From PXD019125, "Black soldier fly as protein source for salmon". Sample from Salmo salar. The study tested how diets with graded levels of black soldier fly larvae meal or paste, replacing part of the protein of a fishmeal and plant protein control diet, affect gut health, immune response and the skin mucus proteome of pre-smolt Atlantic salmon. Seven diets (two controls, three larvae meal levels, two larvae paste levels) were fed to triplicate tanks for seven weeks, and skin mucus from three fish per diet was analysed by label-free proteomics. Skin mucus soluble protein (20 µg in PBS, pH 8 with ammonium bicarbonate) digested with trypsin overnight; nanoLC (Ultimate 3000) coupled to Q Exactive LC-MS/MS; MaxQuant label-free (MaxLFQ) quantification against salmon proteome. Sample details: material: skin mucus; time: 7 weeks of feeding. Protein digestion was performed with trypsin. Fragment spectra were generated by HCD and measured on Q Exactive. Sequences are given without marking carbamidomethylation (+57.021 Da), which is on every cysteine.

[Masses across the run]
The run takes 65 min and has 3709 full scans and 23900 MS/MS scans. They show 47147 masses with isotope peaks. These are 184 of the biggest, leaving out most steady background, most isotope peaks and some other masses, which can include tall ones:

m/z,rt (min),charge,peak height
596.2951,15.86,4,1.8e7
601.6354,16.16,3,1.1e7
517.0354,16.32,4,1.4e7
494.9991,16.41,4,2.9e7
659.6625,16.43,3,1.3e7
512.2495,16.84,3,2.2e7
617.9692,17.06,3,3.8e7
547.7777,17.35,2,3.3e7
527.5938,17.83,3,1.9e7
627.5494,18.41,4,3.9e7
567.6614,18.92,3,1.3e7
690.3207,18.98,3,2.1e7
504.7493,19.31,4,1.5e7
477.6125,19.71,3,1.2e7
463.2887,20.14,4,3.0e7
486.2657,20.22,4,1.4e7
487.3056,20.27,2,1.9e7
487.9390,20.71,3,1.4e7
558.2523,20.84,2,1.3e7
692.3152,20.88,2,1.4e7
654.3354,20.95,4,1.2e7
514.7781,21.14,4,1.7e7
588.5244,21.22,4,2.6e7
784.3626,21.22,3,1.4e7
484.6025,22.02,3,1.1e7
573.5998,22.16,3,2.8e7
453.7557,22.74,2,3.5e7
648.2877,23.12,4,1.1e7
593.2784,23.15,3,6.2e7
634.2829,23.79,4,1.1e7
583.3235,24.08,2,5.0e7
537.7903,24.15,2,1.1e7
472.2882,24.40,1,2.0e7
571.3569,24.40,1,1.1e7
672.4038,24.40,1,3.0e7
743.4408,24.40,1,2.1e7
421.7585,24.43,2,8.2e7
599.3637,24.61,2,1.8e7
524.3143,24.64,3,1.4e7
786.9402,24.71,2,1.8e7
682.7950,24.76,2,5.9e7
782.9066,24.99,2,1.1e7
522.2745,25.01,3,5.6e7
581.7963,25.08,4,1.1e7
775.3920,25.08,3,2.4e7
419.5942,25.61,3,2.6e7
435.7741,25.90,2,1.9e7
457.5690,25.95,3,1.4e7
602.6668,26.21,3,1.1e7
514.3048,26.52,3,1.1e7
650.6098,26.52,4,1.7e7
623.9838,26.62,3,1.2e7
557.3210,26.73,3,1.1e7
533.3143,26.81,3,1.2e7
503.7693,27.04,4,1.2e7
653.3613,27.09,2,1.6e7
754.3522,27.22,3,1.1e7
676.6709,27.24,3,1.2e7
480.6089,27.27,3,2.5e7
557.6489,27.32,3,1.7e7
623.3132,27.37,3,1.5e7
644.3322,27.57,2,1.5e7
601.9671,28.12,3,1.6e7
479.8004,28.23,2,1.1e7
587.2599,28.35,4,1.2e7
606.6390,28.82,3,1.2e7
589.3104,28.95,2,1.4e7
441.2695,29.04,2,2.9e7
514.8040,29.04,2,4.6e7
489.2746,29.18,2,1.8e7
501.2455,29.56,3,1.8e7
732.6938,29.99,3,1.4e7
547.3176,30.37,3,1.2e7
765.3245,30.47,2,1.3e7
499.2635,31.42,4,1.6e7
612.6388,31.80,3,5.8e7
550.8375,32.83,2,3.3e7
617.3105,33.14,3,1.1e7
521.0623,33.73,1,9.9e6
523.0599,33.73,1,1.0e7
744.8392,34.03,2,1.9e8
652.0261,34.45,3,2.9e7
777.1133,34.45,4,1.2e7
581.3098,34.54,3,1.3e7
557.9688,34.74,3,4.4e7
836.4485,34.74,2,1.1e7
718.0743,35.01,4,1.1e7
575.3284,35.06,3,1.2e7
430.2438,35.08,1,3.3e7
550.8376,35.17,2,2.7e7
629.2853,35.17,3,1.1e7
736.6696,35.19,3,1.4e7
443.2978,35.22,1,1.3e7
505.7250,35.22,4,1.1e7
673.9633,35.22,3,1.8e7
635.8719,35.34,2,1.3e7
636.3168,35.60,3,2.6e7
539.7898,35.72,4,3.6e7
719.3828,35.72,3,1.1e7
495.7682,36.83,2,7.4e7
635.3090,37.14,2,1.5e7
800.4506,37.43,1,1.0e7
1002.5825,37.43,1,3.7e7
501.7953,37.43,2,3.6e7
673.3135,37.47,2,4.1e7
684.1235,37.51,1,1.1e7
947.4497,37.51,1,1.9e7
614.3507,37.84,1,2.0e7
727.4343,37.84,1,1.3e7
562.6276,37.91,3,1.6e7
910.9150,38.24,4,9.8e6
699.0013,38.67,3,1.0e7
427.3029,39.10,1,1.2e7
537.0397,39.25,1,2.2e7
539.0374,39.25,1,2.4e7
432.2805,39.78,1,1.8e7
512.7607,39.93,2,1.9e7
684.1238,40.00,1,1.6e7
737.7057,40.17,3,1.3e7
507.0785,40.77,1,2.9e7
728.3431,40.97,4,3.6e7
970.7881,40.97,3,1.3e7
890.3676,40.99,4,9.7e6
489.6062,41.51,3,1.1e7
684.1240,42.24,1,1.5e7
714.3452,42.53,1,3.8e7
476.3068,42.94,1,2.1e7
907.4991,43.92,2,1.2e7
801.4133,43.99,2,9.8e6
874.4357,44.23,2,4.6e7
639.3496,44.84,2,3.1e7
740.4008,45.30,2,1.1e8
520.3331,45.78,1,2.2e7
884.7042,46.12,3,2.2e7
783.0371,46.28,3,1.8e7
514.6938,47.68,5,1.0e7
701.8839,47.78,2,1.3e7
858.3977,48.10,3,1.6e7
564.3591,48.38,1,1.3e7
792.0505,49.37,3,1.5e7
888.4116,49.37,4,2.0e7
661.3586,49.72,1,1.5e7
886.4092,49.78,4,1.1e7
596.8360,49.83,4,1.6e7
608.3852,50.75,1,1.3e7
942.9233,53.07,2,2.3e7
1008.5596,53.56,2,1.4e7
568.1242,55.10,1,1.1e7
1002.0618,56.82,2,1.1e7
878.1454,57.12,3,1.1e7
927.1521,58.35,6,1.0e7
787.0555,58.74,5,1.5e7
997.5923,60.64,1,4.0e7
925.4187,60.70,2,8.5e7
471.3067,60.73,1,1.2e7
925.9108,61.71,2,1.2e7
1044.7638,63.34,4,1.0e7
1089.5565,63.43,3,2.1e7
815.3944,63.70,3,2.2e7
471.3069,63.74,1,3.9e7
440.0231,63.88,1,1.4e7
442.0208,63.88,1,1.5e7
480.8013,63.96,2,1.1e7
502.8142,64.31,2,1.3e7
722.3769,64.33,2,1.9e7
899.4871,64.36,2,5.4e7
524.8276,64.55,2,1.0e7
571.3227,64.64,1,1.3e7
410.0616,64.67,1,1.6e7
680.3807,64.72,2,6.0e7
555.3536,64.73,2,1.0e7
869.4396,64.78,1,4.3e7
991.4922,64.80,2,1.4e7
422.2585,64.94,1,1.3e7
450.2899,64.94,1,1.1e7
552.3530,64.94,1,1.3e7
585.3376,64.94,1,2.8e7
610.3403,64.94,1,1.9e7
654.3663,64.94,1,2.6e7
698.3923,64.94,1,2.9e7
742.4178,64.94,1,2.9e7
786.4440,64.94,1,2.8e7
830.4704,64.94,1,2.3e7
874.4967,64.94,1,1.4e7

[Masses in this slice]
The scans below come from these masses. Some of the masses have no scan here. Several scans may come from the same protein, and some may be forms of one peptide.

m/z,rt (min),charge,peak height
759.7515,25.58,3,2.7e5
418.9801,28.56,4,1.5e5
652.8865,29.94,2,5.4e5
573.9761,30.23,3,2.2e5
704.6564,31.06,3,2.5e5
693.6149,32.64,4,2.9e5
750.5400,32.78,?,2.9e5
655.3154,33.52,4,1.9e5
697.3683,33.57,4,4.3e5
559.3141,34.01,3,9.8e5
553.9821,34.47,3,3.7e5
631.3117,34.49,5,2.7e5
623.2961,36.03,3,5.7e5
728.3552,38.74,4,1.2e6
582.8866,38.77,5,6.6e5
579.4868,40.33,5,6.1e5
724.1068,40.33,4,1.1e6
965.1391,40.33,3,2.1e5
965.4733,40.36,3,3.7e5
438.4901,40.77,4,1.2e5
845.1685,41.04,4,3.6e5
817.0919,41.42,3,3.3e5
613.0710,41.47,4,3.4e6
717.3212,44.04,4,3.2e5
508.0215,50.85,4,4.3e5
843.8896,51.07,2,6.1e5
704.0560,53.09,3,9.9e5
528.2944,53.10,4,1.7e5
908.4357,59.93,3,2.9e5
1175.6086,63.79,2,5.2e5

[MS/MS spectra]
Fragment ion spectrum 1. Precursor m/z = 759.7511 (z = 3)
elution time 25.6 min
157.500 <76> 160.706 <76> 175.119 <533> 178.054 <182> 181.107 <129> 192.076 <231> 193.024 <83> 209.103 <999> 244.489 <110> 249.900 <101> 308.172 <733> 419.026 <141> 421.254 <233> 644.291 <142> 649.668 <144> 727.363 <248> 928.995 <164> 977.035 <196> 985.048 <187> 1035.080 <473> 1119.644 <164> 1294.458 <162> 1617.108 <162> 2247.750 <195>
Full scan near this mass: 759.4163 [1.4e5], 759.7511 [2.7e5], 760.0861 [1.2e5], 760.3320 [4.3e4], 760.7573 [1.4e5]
Assignment: AHVIVMAATNRPNSIDAALRR at M+1 - 50%; something unlisted - 50%
Fragment ions:
209.10 b_2
308.17 b_3
175.12 y_1
421.25 b_4
985.05 y_18^2+
181.11 a_2

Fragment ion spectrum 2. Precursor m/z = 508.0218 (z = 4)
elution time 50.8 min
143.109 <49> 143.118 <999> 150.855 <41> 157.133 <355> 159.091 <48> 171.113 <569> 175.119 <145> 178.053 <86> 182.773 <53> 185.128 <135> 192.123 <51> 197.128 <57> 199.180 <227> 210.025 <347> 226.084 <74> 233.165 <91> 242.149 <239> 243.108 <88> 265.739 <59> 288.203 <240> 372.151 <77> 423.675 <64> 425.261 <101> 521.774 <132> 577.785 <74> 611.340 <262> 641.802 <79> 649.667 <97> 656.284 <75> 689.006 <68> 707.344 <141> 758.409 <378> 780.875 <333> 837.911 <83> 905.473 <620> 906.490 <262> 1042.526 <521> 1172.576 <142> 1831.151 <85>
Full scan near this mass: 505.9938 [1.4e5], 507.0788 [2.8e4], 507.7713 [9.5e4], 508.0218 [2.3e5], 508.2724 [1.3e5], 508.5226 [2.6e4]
Assignment: GLALIFNQEHFFWHLR at M+1 - 99%
Fragment ions:
143.12 a_2
905.47 y_6
171.11 b_2
758.41 y_5
157.13 internal LA-CO
780.88 y_11^2+
611.34 y_4
288.20 y_2
242.15 b_3
175.12 y_1
707.34 y_10^2+
185.13 internal LA
521.77 y_7^2+
425.26 y_3
243.11 internal NQ
372.15 internal NQE
577.79 y_8-NH3^2+
159.09 immonium W

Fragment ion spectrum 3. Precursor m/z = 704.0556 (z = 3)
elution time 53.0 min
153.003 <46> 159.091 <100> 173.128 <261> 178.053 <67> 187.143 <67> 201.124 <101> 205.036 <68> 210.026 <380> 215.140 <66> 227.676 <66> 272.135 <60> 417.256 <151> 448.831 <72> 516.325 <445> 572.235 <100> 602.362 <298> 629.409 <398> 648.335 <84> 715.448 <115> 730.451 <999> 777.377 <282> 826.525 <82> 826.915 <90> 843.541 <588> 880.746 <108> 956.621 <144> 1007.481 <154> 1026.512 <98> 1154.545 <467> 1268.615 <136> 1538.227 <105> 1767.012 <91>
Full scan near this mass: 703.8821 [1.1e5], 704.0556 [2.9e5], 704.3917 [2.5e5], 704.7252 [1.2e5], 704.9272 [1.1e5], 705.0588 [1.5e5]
Assignment: KFGDSLEFTELLTLVNRK - 90%
Fragment ions:
730.45 y_6
843.54 y_7
1154.55 b_10
516.33 y_4
629.41 y_5
777.38 b_7
173.13 internal SL-CO
1007.48 b_9-H2O
417.26 y_3
956.62 y_8
201.12 internal SL
648.34 b_6
187.14 internal LT-CO
215.14 internal LT

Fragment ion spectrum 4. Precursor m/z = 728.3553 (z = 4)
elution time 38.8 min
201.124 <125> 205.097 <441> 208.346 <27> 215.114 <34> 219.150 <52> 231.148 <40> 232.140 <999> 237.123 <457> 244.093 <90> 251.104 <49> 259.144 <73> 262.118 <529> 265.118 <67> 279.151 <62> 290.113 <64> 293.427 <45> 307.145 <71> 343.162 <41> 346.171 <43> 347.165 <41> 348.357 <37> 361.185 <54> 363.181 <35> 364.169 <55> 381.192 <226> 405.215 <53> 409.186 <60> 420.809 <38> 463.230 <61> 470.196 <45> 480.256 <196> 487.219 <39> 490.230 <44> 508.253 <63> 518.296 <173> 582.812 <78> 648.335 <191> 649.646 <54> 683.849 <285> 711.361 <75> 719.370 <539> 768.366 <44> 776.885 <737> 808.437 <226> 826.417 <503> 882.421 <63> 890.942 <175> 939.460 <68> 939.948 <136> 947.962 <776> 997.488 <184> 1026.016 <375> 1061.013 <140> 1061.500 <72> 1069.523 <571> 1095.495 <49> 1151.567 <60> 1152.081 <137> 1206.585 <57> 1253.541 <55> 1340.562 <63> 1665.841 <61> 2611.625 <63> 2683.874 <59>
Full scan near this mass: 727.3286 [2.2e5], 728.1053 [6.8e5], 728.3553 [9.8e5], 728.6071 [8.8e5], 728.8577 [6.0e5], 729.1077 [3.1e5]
Assignment: GFGFVTYSGVNEVDAAMEARPHKVDGR at M+1 - 99%
Fragment ions:
232.14 y_2
947.96 y_17^2+
776.89 y_14^2+
1069.52 y_20^2+
719.37 y_13^2+
262.12 b_3
826.42 y_15^2+
237.12 internal TY-CO
205.10 b_2
1026.02 y_19^2+
683.85 y_12^2+
808.44 y_7
381.19 a_4
480.26 a_5
648.34 y_11^2+
997.49 y_18^2+
890.94 y_16^2+
518.30 y_9^2+
1061.01 y_20-NH3^2+
201.12 internal VT
244.09 internal NE
582.81 y_10^2+
939.46 y_17-NH3^2+
265.12 internal TY
508.25 b_5
882.42 y_16-NH3^2+
279.15 y_5-NH3^2+
409.19 b_4
405.22 internal GFVT
251.10 internal YS
768.37 y_14-NH3^2+
343.16 internal VNE
347.17 y_3
215.11 y_2-NH3

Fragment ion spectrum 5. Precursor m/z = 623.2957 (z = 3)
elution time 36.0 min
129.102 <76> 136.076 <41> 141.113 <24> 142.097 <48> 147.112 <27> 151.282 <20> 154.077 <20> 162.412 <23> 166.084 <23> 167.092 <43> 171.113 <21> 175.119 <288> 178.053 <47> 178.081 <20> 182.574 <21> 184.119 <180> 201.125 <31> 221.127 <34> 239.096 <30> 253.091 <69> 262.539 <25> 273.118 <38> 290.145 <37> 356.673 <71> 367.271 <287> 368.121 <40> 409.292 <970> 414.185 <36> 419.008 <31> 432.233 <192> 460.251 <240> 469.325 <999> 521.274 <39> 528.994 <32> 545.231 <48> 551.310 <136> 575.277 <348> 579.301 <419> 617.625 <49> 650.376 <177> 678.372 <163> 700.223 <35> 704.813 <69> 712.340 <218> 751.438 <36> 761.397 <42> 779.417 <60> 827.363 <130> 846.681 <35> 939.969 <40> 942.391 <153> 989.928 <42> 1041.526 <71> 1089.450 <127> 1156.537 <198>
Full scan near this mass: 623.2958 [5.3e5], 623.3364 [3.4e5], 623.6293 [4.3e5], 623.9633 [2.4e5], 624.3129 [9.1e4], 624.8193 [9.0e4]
Assignment: RGFAFVTFDDHDAVDR - 99%
Fragment ions:
579.30 b_5
575.28 y_5
175.12 y_1
460.25 y_4
712.34 y_6
1156.54 b_10
432.23 b_4
650.38 a_6
678.37 b_6
942.39 y_8
551.31 a_5
827.36 y_7
1089.45 y_9
1041.53 b_9
356.67 y_6^2+
253.09 internal DH
704.81 b_12^2+
779.42 b_7
617.63 precursor-NH3^3+
545.23 y_9^2+
761.40 b_7-H2O
368.12 internal DDH
273.12 y_2-NH3
290.15 y_2
414.19 y_7^2+
201.13 internal VT
171.11 internal AV

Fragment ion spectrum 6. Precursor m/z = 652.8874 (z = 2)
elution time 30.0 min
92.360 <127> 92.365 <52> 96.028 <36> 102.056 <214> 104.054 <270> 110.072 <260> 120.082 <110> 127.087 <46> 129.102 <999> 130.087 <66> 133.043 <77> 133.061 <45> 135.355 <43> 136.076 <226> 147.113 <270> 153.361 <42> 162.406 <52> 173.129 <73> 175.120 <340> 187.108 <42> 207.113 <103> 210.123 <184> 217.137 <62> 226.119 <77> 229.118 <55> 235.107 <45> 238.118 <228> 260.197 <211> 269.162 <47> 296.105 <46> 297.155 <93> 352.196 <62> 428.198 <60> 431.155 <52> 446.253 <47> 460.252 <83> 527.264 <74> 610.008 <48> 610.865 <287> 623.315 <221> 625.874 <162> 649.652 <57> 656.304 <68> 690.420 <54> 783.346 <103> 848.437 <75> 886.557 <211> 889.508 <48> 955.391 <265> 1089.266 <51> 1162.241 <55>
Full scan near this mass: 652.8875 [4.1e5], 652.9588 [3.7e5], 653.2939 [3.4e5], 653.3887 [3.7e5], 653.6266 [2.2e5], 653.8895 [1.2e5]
Assignment: no confident match

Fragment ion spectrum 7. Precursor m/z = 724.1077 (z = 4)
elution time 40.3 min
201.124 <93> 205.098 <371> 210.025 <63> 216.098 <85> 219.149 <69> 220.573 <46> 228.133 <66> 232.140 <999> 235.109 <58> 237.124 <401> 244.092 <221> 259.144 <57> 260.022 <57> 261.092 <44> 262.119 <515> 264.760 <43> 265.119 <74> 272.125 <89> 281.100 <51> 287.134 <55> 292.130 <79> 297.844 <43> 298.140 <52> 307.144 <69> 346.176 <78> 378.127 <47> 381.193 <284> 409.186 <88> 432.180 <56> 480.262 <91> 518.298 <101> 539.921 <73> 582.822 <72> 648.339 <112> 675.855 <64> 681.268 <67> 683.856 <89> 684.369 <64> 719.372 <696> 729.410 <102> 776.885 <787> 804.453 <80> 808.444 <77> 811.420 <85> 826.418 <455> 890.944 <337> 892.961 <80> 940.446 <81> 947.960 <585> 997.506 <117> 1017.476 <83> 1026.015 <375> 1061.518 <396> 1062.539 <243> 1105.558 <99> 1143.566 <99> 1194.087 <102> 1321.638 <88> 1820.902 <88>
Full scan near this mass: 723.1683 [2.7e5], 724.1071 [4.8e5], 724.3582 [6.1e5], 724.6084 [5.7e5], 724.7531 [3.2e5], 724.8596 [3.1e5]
Assignment: GFGFVTYAGVNEVDAAMEARPHKVDGR - 99%
Fragment ions:
232.14 y_2
776.89 y_14^2+
719.37 y_13^2+
947.96 y_17^2+
262.12 b_3
826.42 y_15^2+
237.12 internal TY-CO
1061.52 y_20^2+
1026.02 y_19^2+
205.10 b_2
890.94 y_16^2+
381.19 a_4
244.09 internal NE
997.51 y_18^2+
648.34 y_11^2+
518.30 y_9^2+
201.12 internal VT
683.86 y_12^2+
272.13 internal VDG
409.19 b_4
216.10 internal NE-CO
1017.48 y_19-NH3^2+
292.13 internal YAG
808.44 y_7
265.12 internal TY
582.82 y_10^2+
228.13 internal AGV
235.11 internal YA
261.09 internal ME

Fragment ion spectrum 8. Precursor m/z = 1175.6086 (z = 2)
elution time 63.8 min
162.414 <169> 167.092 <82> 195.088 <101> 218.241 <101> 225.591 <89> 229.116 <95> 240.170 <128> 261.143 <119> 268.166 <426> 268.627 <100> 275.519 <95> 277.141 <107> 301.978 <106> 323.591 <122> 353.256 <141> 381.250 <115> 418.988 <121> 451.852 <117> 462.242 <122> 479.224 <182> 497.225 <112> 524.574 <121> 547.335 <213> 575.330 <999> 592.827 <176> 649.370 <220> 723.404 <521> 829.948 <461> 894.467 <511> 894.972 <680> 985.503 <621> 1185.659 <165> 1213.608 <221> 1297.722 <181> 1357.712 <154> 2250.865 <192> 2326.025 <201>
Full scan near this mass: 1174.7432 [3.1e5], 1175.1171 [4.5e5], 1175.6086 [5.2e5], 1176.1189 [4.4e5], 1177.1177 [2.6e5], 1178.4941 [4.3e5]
Assignment: GHPGIIPPNSTLIFDVELMGLE at M+1 - 90%
Fragment ions:
575.33 b_6
894.97 b_17^2+ 13C
894.47 b_17^2+
829.95 b_16^2+
268.17 internal PGI
649.37 b_13^2+
547.34 a_6
1297.72 b_13
592.83 b_12^2+
462.24 b_5
261.14 y_2
381.25 internal PGII
195.09 b_2
167.09 a_2

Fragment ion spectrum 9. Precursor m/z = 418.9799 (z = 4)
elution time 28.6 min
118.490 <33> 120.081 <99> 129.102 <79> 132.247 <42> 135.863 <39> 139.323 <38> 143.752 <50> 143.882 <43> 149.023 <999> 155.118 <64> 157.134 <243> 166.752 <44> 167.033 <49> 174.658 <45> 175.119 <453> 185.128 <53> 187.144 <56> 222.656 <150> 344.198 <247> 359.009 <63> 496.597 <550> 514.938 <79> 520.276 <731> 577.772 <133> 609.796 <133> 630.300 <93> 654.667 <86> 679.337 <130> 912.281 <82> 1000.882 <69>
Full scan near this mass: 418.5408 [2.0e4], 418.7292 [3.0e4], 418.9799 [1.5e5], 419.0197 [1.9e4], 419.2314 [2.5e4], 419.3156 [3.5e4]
Assignment: LAIRECIENEIRR at M+1 - 99%
Fragment ions:
520.28 y_12^3+
496.60 y_11^3+
175.12 y_1
344.20 y_5^2+
157.13 a_2
222.66 y_3^2+
609.80 y_9^2+
679.34 y_10-NH3^2+
185.13 b_2

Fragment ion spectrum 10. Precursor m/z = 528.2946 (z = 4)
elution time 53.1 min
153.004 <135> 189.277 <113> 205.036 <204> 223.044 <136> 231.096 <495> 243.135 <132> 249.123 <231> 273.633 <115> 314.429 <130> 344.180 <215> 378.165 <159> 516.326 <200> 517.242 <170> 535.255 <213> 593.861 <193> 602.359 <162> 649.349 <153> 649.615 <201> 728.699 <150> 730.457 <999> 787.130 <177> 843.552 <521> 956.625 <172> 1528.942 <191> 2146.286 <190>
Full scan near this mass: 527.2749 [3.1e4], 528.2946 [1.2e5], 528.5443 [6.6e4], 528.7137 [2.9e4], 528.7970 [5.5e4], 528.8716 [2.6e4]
Same neutral mass as scan 3, at another charge and at about the same time. The peaks in common include that scan's y_4, y_6 and y_8.
Assignment: KFGDSLEFTELLTLVNRK - 90%
Fragment ions:
730.46 y_6
231.10 internal TE
249.12 internal FT
344.18 internal TEL
535.26 b_5
516.33 y_4
593.86 y_10^2+
956.63 y_8
517.24 b_5-H2O
378.17 internal EFT
243.14 internal LE

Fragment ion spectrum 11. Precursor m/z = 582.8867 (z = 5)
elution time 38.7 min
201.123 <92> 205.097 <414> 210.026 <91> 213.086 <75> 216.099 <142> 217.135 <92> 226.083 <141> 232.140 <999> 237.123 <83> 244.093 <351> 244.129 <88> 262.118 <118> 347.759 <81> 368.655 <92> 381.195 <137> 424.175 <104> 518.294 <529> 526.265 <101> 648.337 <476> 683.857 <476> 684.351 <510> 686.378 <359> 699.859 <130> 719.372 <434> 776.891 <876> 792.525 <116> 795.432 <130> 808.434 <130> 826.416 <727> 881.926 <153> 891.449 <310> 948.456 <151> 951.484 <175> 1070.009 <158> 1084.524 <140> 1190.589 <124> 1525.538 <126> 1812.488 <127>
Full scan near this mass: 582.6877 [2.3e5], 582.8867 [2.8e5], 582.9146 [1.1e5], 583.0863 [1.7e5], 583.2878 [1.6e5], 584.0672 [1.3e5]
Assignment: GFGFVTYSGVNEVDAAMEARPHKVDGR at M+1 - 65%; GFGFVTYSGVN[Deamidated]EVDAAMEARPHKVDGR - 25%
The 1 Da shift has two readings: isotope or deamidation.
Fragment ions for the leading candidate:
232.14 y_2
776.89 y_14^2+
826.42 y_15^2+
518.29 y_9^2+
684.35 y_19^3+
683.86 y_12^2+
648.34 y_11^2+
719.37 y_13^2+
205.10 b_2
244.09 internal NE
881.93 y_16-H2O^2+
216.10 internal NE-CO
226.08 internal NE-H2O
808.43 y_7
262.12 b_3
201.12 internal VT
244.13 internal SGV

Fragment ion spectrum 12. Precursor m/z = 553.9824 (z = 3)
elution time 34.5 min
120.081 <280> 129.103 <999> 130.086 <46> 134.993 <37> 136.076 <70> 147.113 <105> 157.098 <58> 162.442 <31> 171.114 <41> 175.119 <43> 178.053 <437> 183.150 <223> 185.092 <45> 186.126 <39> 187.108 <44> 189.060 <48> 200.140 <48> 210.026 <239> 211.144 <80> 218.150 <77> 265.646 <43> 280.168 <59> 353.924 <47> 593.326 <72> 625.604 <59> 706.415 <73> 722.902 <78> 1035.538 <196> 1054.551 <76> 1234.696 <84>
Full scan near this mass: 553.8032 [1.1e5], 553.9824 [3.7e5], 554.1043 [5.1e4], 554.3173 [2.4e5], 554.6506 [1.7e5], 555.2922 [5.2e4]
Assignment: KSPIAKDVDLDFLAK - 99%
Fragment ions:
129.10 y_1-H2O
120.08 immonium F
1035.54 y_9
147.11 y_1
722.90 y_13^2+
218.15 y_2
706.42 y_6
593.33 y_5
157.10 b_3^2+
200.14 y_2-H2O
130.09 y_1-NH3

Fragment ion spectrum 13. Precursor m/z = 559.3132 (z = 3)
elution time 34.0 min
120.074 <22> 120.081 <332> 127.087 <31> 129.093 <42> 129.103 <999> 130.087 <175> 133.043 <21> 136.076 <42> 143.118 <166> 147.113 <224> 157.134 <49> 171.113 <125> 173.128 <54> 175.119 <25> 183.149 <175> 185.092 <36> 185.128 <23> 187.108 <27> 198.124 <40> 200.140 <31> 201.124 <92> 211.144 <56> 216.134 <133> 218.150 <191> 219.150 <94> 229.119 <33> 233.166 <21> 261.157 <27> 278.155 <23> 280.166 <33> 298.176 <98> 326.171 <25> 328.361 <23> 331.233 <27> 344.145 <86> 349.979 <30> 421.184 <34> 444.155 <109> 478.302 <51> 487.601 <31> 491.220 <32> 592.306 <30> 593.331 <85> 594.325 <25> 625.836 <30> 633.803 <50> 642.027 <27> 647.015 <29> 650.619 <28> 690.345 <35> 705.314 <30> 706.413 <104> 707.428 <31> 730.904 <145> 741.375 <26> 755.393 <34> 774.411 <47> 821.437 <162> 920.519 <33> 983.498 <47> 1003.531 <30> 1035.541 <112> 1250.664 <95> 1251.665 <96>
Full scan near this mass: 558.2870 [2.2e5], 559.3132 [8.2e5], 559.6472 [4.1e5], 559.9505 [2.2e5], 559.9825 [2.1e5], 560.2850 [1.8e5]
Assignment: KSPISKDVDLDFLAK - 99%
Fragment ions:
129.10 y_1-H2O
120.08 immonium F
147.11 y_1
218.15 y_2
130.09 y_1-NH3
821.44 y_7
730.90 y_13^2+
216.13 b_2
1035.54 y_9
706.41 y_6
298.18 internal SPI
1251.67 y_11 13C
1250.66 y_11
201.12 y_2-NH3
344.15 internal DLD
593.33 y_5
478.30 y_4
198.12 b_2-H2O
280.17 internal SPI-H2O
200.14 y_2-H2O
487.60 y_13^3+
625.84 y_11^2+
331.23 y_3

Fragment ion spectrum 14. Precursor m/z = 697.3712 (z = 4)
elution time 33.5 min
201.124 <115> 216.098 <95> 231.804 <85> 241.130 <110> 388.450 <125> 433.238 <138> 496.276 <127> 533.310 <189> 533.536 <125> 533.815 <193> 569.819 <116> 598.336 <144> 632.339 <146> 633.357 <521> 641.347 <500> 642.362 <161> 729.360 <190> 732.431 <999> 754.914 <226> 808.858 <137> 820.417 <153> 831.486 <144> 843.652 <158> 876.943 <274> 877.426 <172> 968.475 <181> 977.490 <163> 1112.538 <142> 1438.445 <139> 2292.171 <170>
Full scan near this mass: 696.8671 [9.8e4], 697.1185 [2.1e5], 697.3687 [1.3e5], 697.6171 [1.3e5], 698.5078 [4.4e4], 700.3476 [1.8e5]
Assignment: TRPNRLIVDESINEDNSVVSLSQAK at M+2 - 90%
Fragment ions:
732.43 y_7
633.36 y_6
641.35 b_11^2+
876.94 b_15^2+
754.91 b_13^2+
533.82 b_9^2+ 13C
533.31 b_9^2+
968.48 b_17-H2O^2+
977.49 b_17^2+
632.34 b_11-H2O^2+
831.49 y_8
433.24 y_4
201.12 y_2-NH3
241.13 b_2-NH3
216.10 internal SQ

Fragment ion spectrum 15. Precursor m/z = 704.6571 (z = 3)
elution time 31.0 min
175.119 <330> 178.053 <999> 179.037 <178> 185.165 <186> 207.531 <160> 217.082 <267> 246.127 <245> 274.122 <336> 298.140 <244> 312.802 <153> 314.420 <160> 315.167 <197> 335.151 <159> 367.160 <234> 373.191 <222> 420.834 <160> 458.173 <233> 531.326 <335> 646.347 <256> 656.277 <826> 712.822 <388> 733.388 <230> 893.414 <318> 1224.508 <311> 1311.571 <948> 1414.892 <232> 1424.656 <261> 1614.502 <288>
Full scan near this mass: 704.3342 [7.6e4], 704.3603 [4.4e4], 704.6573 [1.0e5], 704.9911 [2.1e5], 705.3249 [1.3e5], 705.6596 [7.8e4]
Assignment: ESVCIVLSDDTCSDEKVR - 99%
Fragment ions:
656.28 y_11^2+
712.82 y_12^2+
274.12 internal CI
531.33 y_4
175.12 y_1
893.41 y_7
1224.51 y_10
217.08 b_2
646.35 y_5
246.13 internal CI-CO
298.14 b_3-H2O
458.17 b_4-H2O
733.39 y_6
373.19 internal VCI
315.17 y_5-NH3^2+

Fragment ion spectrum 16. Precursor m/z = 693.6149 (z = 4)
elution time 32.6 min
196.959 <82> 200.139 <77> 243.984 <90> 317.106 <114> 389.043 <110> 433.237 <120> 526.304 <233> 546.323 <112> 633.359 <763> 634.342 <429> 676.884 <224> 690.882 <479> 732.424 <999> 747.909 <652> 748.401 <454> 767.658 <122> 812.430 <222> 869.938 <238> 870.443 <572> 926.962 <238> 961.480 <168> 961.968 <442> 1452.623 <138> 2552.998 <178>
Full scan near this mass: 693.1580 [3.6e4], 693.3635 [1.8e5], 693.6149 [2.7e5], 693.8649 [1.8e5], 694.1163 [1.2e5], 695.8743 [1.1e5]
Assignment: TRPNRLVVDESLNEDNSVVSLSQAK at M+1 - 90%
Fragment ions:
732.42 y_7
633.36 y_6
747.91 b_13^2+
870.44 b_15^2+ 13C
690.88 b_12^2+
961.97 b_17-NH3^2+
634.34 b_11^2+
869.94 b_15^2+
926.96 b_16^2+
526.30 b_9^2+
812.43 b_14^2+
961.48 b_17-H2O^2+
433.24 y_4
546.32 y_5
200.14 y_2-H2O

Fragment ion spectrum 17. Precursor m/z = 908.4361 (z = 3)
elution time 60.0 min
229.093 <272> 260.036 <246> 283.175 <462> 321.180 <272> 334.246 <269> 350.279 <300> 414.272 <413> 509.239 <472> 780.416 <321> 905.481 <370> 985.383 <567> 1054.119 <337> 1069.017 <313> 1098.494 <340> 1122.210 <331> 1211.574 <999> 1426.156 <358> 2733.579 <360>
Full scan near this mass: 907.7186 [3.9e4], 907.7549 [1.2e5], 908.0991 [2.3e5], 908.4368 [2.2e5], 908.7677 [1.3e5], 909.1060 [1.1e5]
Assignment: GGNAGDGGGAADRVINQILTEMDGMSSK at M+2 - 30%; GGNAGDGGGAADRVIN[Deamidated]QILTEMDGMSSK at M+1 - 25%; something unlisted - 45%
The 1 Da shift has two readings: isotope or deamidation.
Fragment ions for the leading candidate:
1211.57 y_11
985.38 y_9
509.24 y_5
1098.49 y_10
321.18 y_3
229.09 b_3

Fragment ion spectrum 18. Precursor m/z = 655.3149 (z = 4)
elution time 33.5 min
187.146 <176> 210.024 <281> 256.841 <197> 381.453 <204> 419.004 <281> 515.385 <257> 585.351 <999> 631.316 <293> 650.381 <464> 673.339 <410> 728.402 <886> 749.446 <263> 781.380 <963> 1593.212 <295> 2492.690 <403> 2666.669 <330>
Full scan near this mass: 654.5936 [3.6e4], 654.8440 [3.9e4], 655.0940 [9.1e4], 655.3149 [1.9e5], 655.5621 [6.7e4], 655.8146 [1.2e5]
Assignment: AHFEQWGSLTDCVVMRDPANKR at M+1 - 60%; something unlisted - 40%
Fragment ions:
585.35 y_5
781.38 y_13^2+
673.34 y_11^2+

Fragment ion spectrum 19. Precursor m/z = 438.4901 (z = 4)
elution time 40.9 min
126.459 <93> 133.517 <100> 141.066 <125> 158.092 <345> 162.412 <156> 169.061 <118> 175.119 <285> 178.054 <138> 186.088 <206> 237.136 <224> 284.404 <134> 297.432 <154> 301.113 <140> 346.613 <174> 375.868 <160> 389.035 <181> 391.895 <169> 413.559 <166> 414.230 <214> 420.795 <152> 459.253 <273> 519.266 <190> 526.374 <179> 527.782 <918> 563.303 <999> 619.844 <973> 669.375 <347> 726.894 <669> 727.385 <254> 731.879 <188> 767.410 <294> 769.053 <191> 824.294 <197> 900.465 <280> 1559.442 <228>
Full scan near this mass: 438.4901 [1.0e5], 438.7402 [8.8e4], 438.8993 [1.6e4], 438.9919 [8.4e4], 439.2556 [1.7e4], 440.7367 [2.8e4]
Assignment: unknown

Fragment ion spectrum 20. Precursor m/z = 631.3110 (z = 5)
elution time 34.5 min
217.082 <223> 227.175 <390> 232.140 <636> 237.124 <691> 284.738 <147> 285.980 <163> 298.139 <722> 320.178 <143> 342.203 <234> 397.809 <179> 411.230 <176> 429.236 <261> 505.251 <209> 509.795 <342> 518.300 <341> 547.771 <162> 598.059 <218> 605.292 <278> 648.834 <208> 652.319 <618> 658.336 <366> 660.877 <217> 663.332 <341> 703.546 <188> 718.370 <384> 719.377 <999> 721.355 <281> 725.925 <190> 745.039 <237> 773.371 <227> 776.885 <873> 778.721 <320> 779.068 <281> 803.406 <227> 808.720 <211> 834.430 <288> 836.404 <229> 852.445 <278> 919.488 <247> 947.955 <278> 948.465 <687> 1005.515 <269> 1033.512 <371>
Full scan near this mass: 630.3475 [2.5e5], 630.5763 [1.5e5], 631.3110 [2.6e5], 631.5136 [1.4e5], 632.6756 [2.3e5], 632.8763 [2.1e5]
Assignment: SRGFGFVTYSGVNEVDAAMEARPHKVDGR - 90%
Fragment ions:
719.38 y_13^2+
776.89 y_14^2+
232.14 y_2
652.32 b_6
518.30 y_9^2+
834.43 b_8-H2O
852.45 b_8
947.96 y_17^2+
505.25 b_5

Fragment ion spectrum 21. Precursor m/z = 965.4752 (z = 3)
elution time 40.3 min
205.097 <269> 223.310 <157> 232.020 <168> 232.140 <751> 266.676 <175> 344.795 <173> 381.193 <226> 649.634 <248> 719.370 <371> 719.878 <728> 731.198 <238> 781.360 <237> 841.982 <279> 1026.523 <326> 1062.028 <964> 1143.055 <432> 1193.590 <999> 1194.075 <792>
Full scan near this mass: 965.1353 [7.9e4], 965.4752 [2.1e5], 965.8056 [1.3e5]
Assignment: GFGFVTYAGVNEVDAAMEARPHKVDGR at M+1 - 60%; something unlisted - 40%
Fragment ions:
1193.59 y_22^2+
232.14 y_2
719.88 y_13^2+ 13C
1143.06 y_21^2+
719.37 y_13^2+
205.10 b_2

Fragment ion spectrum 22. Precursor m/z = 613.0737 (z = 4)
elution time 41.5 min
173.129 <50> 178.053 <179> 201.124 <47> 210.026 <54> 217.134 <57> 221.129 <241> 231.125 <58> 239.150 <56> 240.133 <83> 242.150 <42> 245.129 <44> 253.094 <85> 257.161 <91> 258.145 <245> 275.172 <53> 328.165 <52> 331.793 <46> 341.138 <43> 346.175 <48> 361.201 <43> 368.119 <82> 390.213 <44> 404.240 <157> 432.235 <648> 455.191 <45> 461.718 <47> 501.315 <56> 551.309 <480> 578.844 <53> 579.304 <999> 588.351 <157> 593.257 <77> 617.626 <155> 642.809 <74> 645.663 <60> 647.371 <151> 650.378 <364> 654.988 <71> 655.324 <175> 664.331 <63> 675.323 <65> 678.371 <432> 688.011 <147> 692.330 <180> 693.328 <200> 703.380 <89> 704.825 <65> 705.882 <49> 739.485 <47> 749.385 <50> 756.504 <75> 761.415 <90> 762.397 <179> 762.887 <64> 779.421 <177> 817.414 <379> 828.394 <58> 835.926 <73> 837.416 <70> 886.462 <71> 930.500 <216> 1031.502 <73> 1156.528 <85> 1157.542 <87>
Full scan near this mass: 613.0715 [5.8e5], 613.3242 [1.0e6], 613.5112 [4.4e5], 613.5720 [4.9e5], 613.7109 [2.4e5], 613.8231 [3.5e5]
Compared with scan 5, this peptide measures about 581.40 Da heavier. Recurring here: scan 5's b_4, b_5, b_6, b_7, b_10 and b_12^2+. Shifted by that mass, divided by the ion's charge: that scan's y_1 to 756.50 (y_6 here), y_6^2+ to 647.37 (y_11^2+ here), y_9^2+ to 835.93 (y_14^2+ here).
Assignment: RGFAFVTFDDHDAVDRIVIQK - 99%
Fragment ions:
579.30 b_5
432.24 b_4
551.31 a_5
678.37 b_6
650.38 a_6
258.15 y_2-NH3
762.40 y_13^2+
779.42 b_7
404.24 a_4
647.37 y_11^2+
688.01 b_18^3+
257.16 y_2-H2O
761.42 b_7-H2O
253.09 internal DH
1156.53 b_10
368.12 internal DDH
756.50 y_6
1031.50 b_18^2+
835.93 y_14^2+
886.46 y_15^2+
654.99 b_17^3+
704.83 b_12^2+
275.17 y_2
578.84 y_10^2+
173.13 internal VT-CO
201.12 internal VT
739.49 y_6-NH3
390.21 b_7^2+
361.20 b_3
242.15 internal IQ

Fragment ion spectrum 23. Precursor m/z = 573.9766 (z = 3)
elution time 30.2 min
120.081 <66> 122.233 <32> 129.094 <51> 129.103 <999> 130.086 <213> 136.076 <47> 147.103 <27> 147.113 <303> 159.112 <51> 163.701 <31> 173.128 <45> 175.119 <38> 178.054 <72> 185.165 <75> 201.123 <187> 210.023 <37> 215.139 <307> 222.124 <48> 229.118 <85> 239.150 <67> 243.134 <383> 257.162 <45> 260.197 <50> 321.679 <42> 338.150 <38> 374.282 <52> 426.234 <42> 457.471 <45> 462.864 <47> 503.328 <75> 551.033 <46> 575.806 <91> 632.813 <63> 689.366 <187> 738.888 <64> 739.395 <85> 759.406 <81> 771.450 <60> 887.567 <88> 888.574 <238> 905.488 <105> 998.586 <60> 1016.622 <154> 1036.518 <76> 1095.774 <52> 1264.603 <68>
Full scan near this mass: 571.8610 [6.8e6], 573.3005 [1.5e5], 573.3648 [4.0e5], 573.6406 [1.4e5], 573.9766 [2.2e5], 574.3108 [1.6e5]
Assignment: IEVIDIMTDRNSGKK at M+1 - 90%
Fragment ions:
129.10 y_1-H2O
243.13 b_2
215.14 a_2
147.11 y_1
130.09 y_1-NH3
689.37 y_12^2+
905.49 y_8
739.40 y_13^2+ 13C
1036.52 y_9
738.89 y_13^2+
632.81 y_11^2+

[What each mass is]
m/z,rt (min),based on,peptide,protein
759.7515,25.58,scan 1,AHVIVMAATNRPNSIDAALRR at M+1 (uncertain),"Transitional endoplasmic reticulum ATPase (A0A1S3PEV6), if the peptide is right"
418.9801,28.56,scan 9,LAIRECIENEIRR at M+1,Transitional endoplasmic reticulum ATPase (A0A1S3PEV6)
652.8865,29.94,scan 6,unknown,-
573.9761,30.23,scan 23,IEVIDIMTDRNSGKK at M+1,Heterogeneous nuclear ribonucleoprotein A1 isoform X1 (A0A1S3MH19)
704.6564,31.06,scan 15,ESVCIVLSDDTCSDEKVR,Transitional endoplasmic reticulum ATPase (A0A1S3PEV6)
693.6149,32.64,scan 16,TRPNRLVVDESLNEDNSVVSLSQAK at M+1,a variant or close relative of Transitional endoplasmic reticulum ATPase (A0A1S3PEV6)
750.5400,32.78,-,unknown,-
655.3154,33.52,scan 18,AHFEQWGSLTDCVVMRDPANKR at M+1 (uncertain),"Heterogeneous nuclear ribonucleoprotein A1 isoform X1 (A0A1S3MH19), if the peptide is right"
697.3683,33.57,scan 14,TRPNRLIVDESINEDNSVVSLSQAK at M+2,Transitional endoplasmic reticulum ATPase (A0A1S3PEV6)
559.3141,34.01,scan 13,KSPISKDVDLDFLAK,Transitional endoplasmic reticulum ATPase (A0A1S3PEV6)
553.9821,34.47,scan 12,KSPIAKDVDLDFLAK,a variant or close relative of Transitional endoplasmic reticulum ATPase (A0A1S3PEV6)
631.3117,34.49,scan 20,SRGFGFVTYSGVNEVDAAMEARPHKVDGR,a variant or close relative of Heterogeneous nuclear ribonucleoprotein A1 isoform X1 (A0A1S3MH19)
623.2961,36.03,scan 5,RGFAFVTFDDHDAVDR,Heterogeneous nuclear ribonucleoprotein A1 isoform X1 (A0A1S3MH19)
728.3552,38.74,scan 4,GFGFVTYSGVNEVDAAMEARPHKVDGR at M+1,a variant or close relative of Heterogeneous nuclear ribonucleoprotein A1 isoform X1 (A0A1S3MH19)
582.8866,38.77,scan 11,GFGFVTYSGVNEVDAAMEARPHKVDGR at M+1 (uncertain),a variant or close relative of Heterogeneous nuclear ribonucleoprotein A1 isoform X1 (A0A1S3MH19)
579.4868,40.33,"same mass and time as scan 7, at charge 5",GFGFVTYAGVNEVDAAMEARPHKVDGR,Heterogeneous nuclear ribonucleoprotein A1 isoform X1 (A0A1S3MH19)
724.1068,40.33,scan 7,GFGFVTYAGVNEVDAAMEARPHKVDGR,Heterogeneous nuclear ribonucleoprotein A1 isoform X1 (A0A1S3MH19)
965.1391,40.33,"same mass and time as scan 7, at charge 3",GFGFVTYAGVNEVDAAMEARPHKVDGR,Heterogeneous nuclear ribonucleoprotein A1 isoform X1 (A0A1S3MH19)
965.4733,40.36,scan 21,GFGFVTYAGVNEVDAAMEARPHKVDGR at M+1 (uncertain),"Heterogeneous nuclear ribonucleoprotein A1 isoform X1 (A0A1S3MH19), if the peptide is right"
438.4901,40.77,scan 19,unknown,-
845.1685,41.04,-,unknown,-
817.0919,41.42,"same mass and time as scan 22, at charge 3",RGFAFVTFDDHDAVDRIVIQK,Heterogeneous nuclear ribonucleoprotein A1 isoform X1 (A0A1S3MH19)
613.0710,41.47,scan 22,RGFAFVTFDDHDAVDRIVIQK,Heterogeneous nuclear ribonucleoprotein A1 isoform X1 (A0A1S3MH19)
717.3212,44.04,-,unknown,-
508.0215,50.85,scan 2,GLALIFNQEHFFWHLR at M+1,Caspase-6 (A0A1S3SLB2)
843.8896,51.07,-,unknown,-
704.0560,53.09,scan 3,KFGDSLEFTELLTLVNRK,Caspase-6 (A0A1S3SLB2)
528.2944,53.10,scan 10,KFGDSLEFTELLTLVNRK,Caspase-6 (A0A1S3SLB2)
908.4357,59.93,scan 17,GGNAGDGGGAADRVINQILTEMDGMSSK at M+2 (only a guess),"a variant or close relative of Transitional endoplasmic reticulum ATPase (A0A1S3PEV6), if the peptide is right"
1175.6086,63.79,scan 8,GHPGIIPPNSTLIFDVELMGLE at M+1,FKB1A

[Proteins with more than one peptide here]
- Scans 2, 3 and 10: 2 peptides of Caspase-6 (LOC106610344, A0A1S3SLB2). These scans cover residues 57-72 and 247-264 of its 302 residues.
- Scans 4, 5, 7, 11, 20, 22 and 23: 6 peptides of Heterogeneous nuclear ribonucleoprotein A1 isoform X1 (LOC106572585, A0A1S3MH19) or of its close relatives. Scans 18 and 21 may belong here too.
- Scans 9, 12, 13, 14, 15 and 16: 6 peptides of Transitional endoplasmic reticulum ATPase (LOC106585012, A0A1S3PEV6) or of its close relatives. Scans 1 and 17 may belong here too.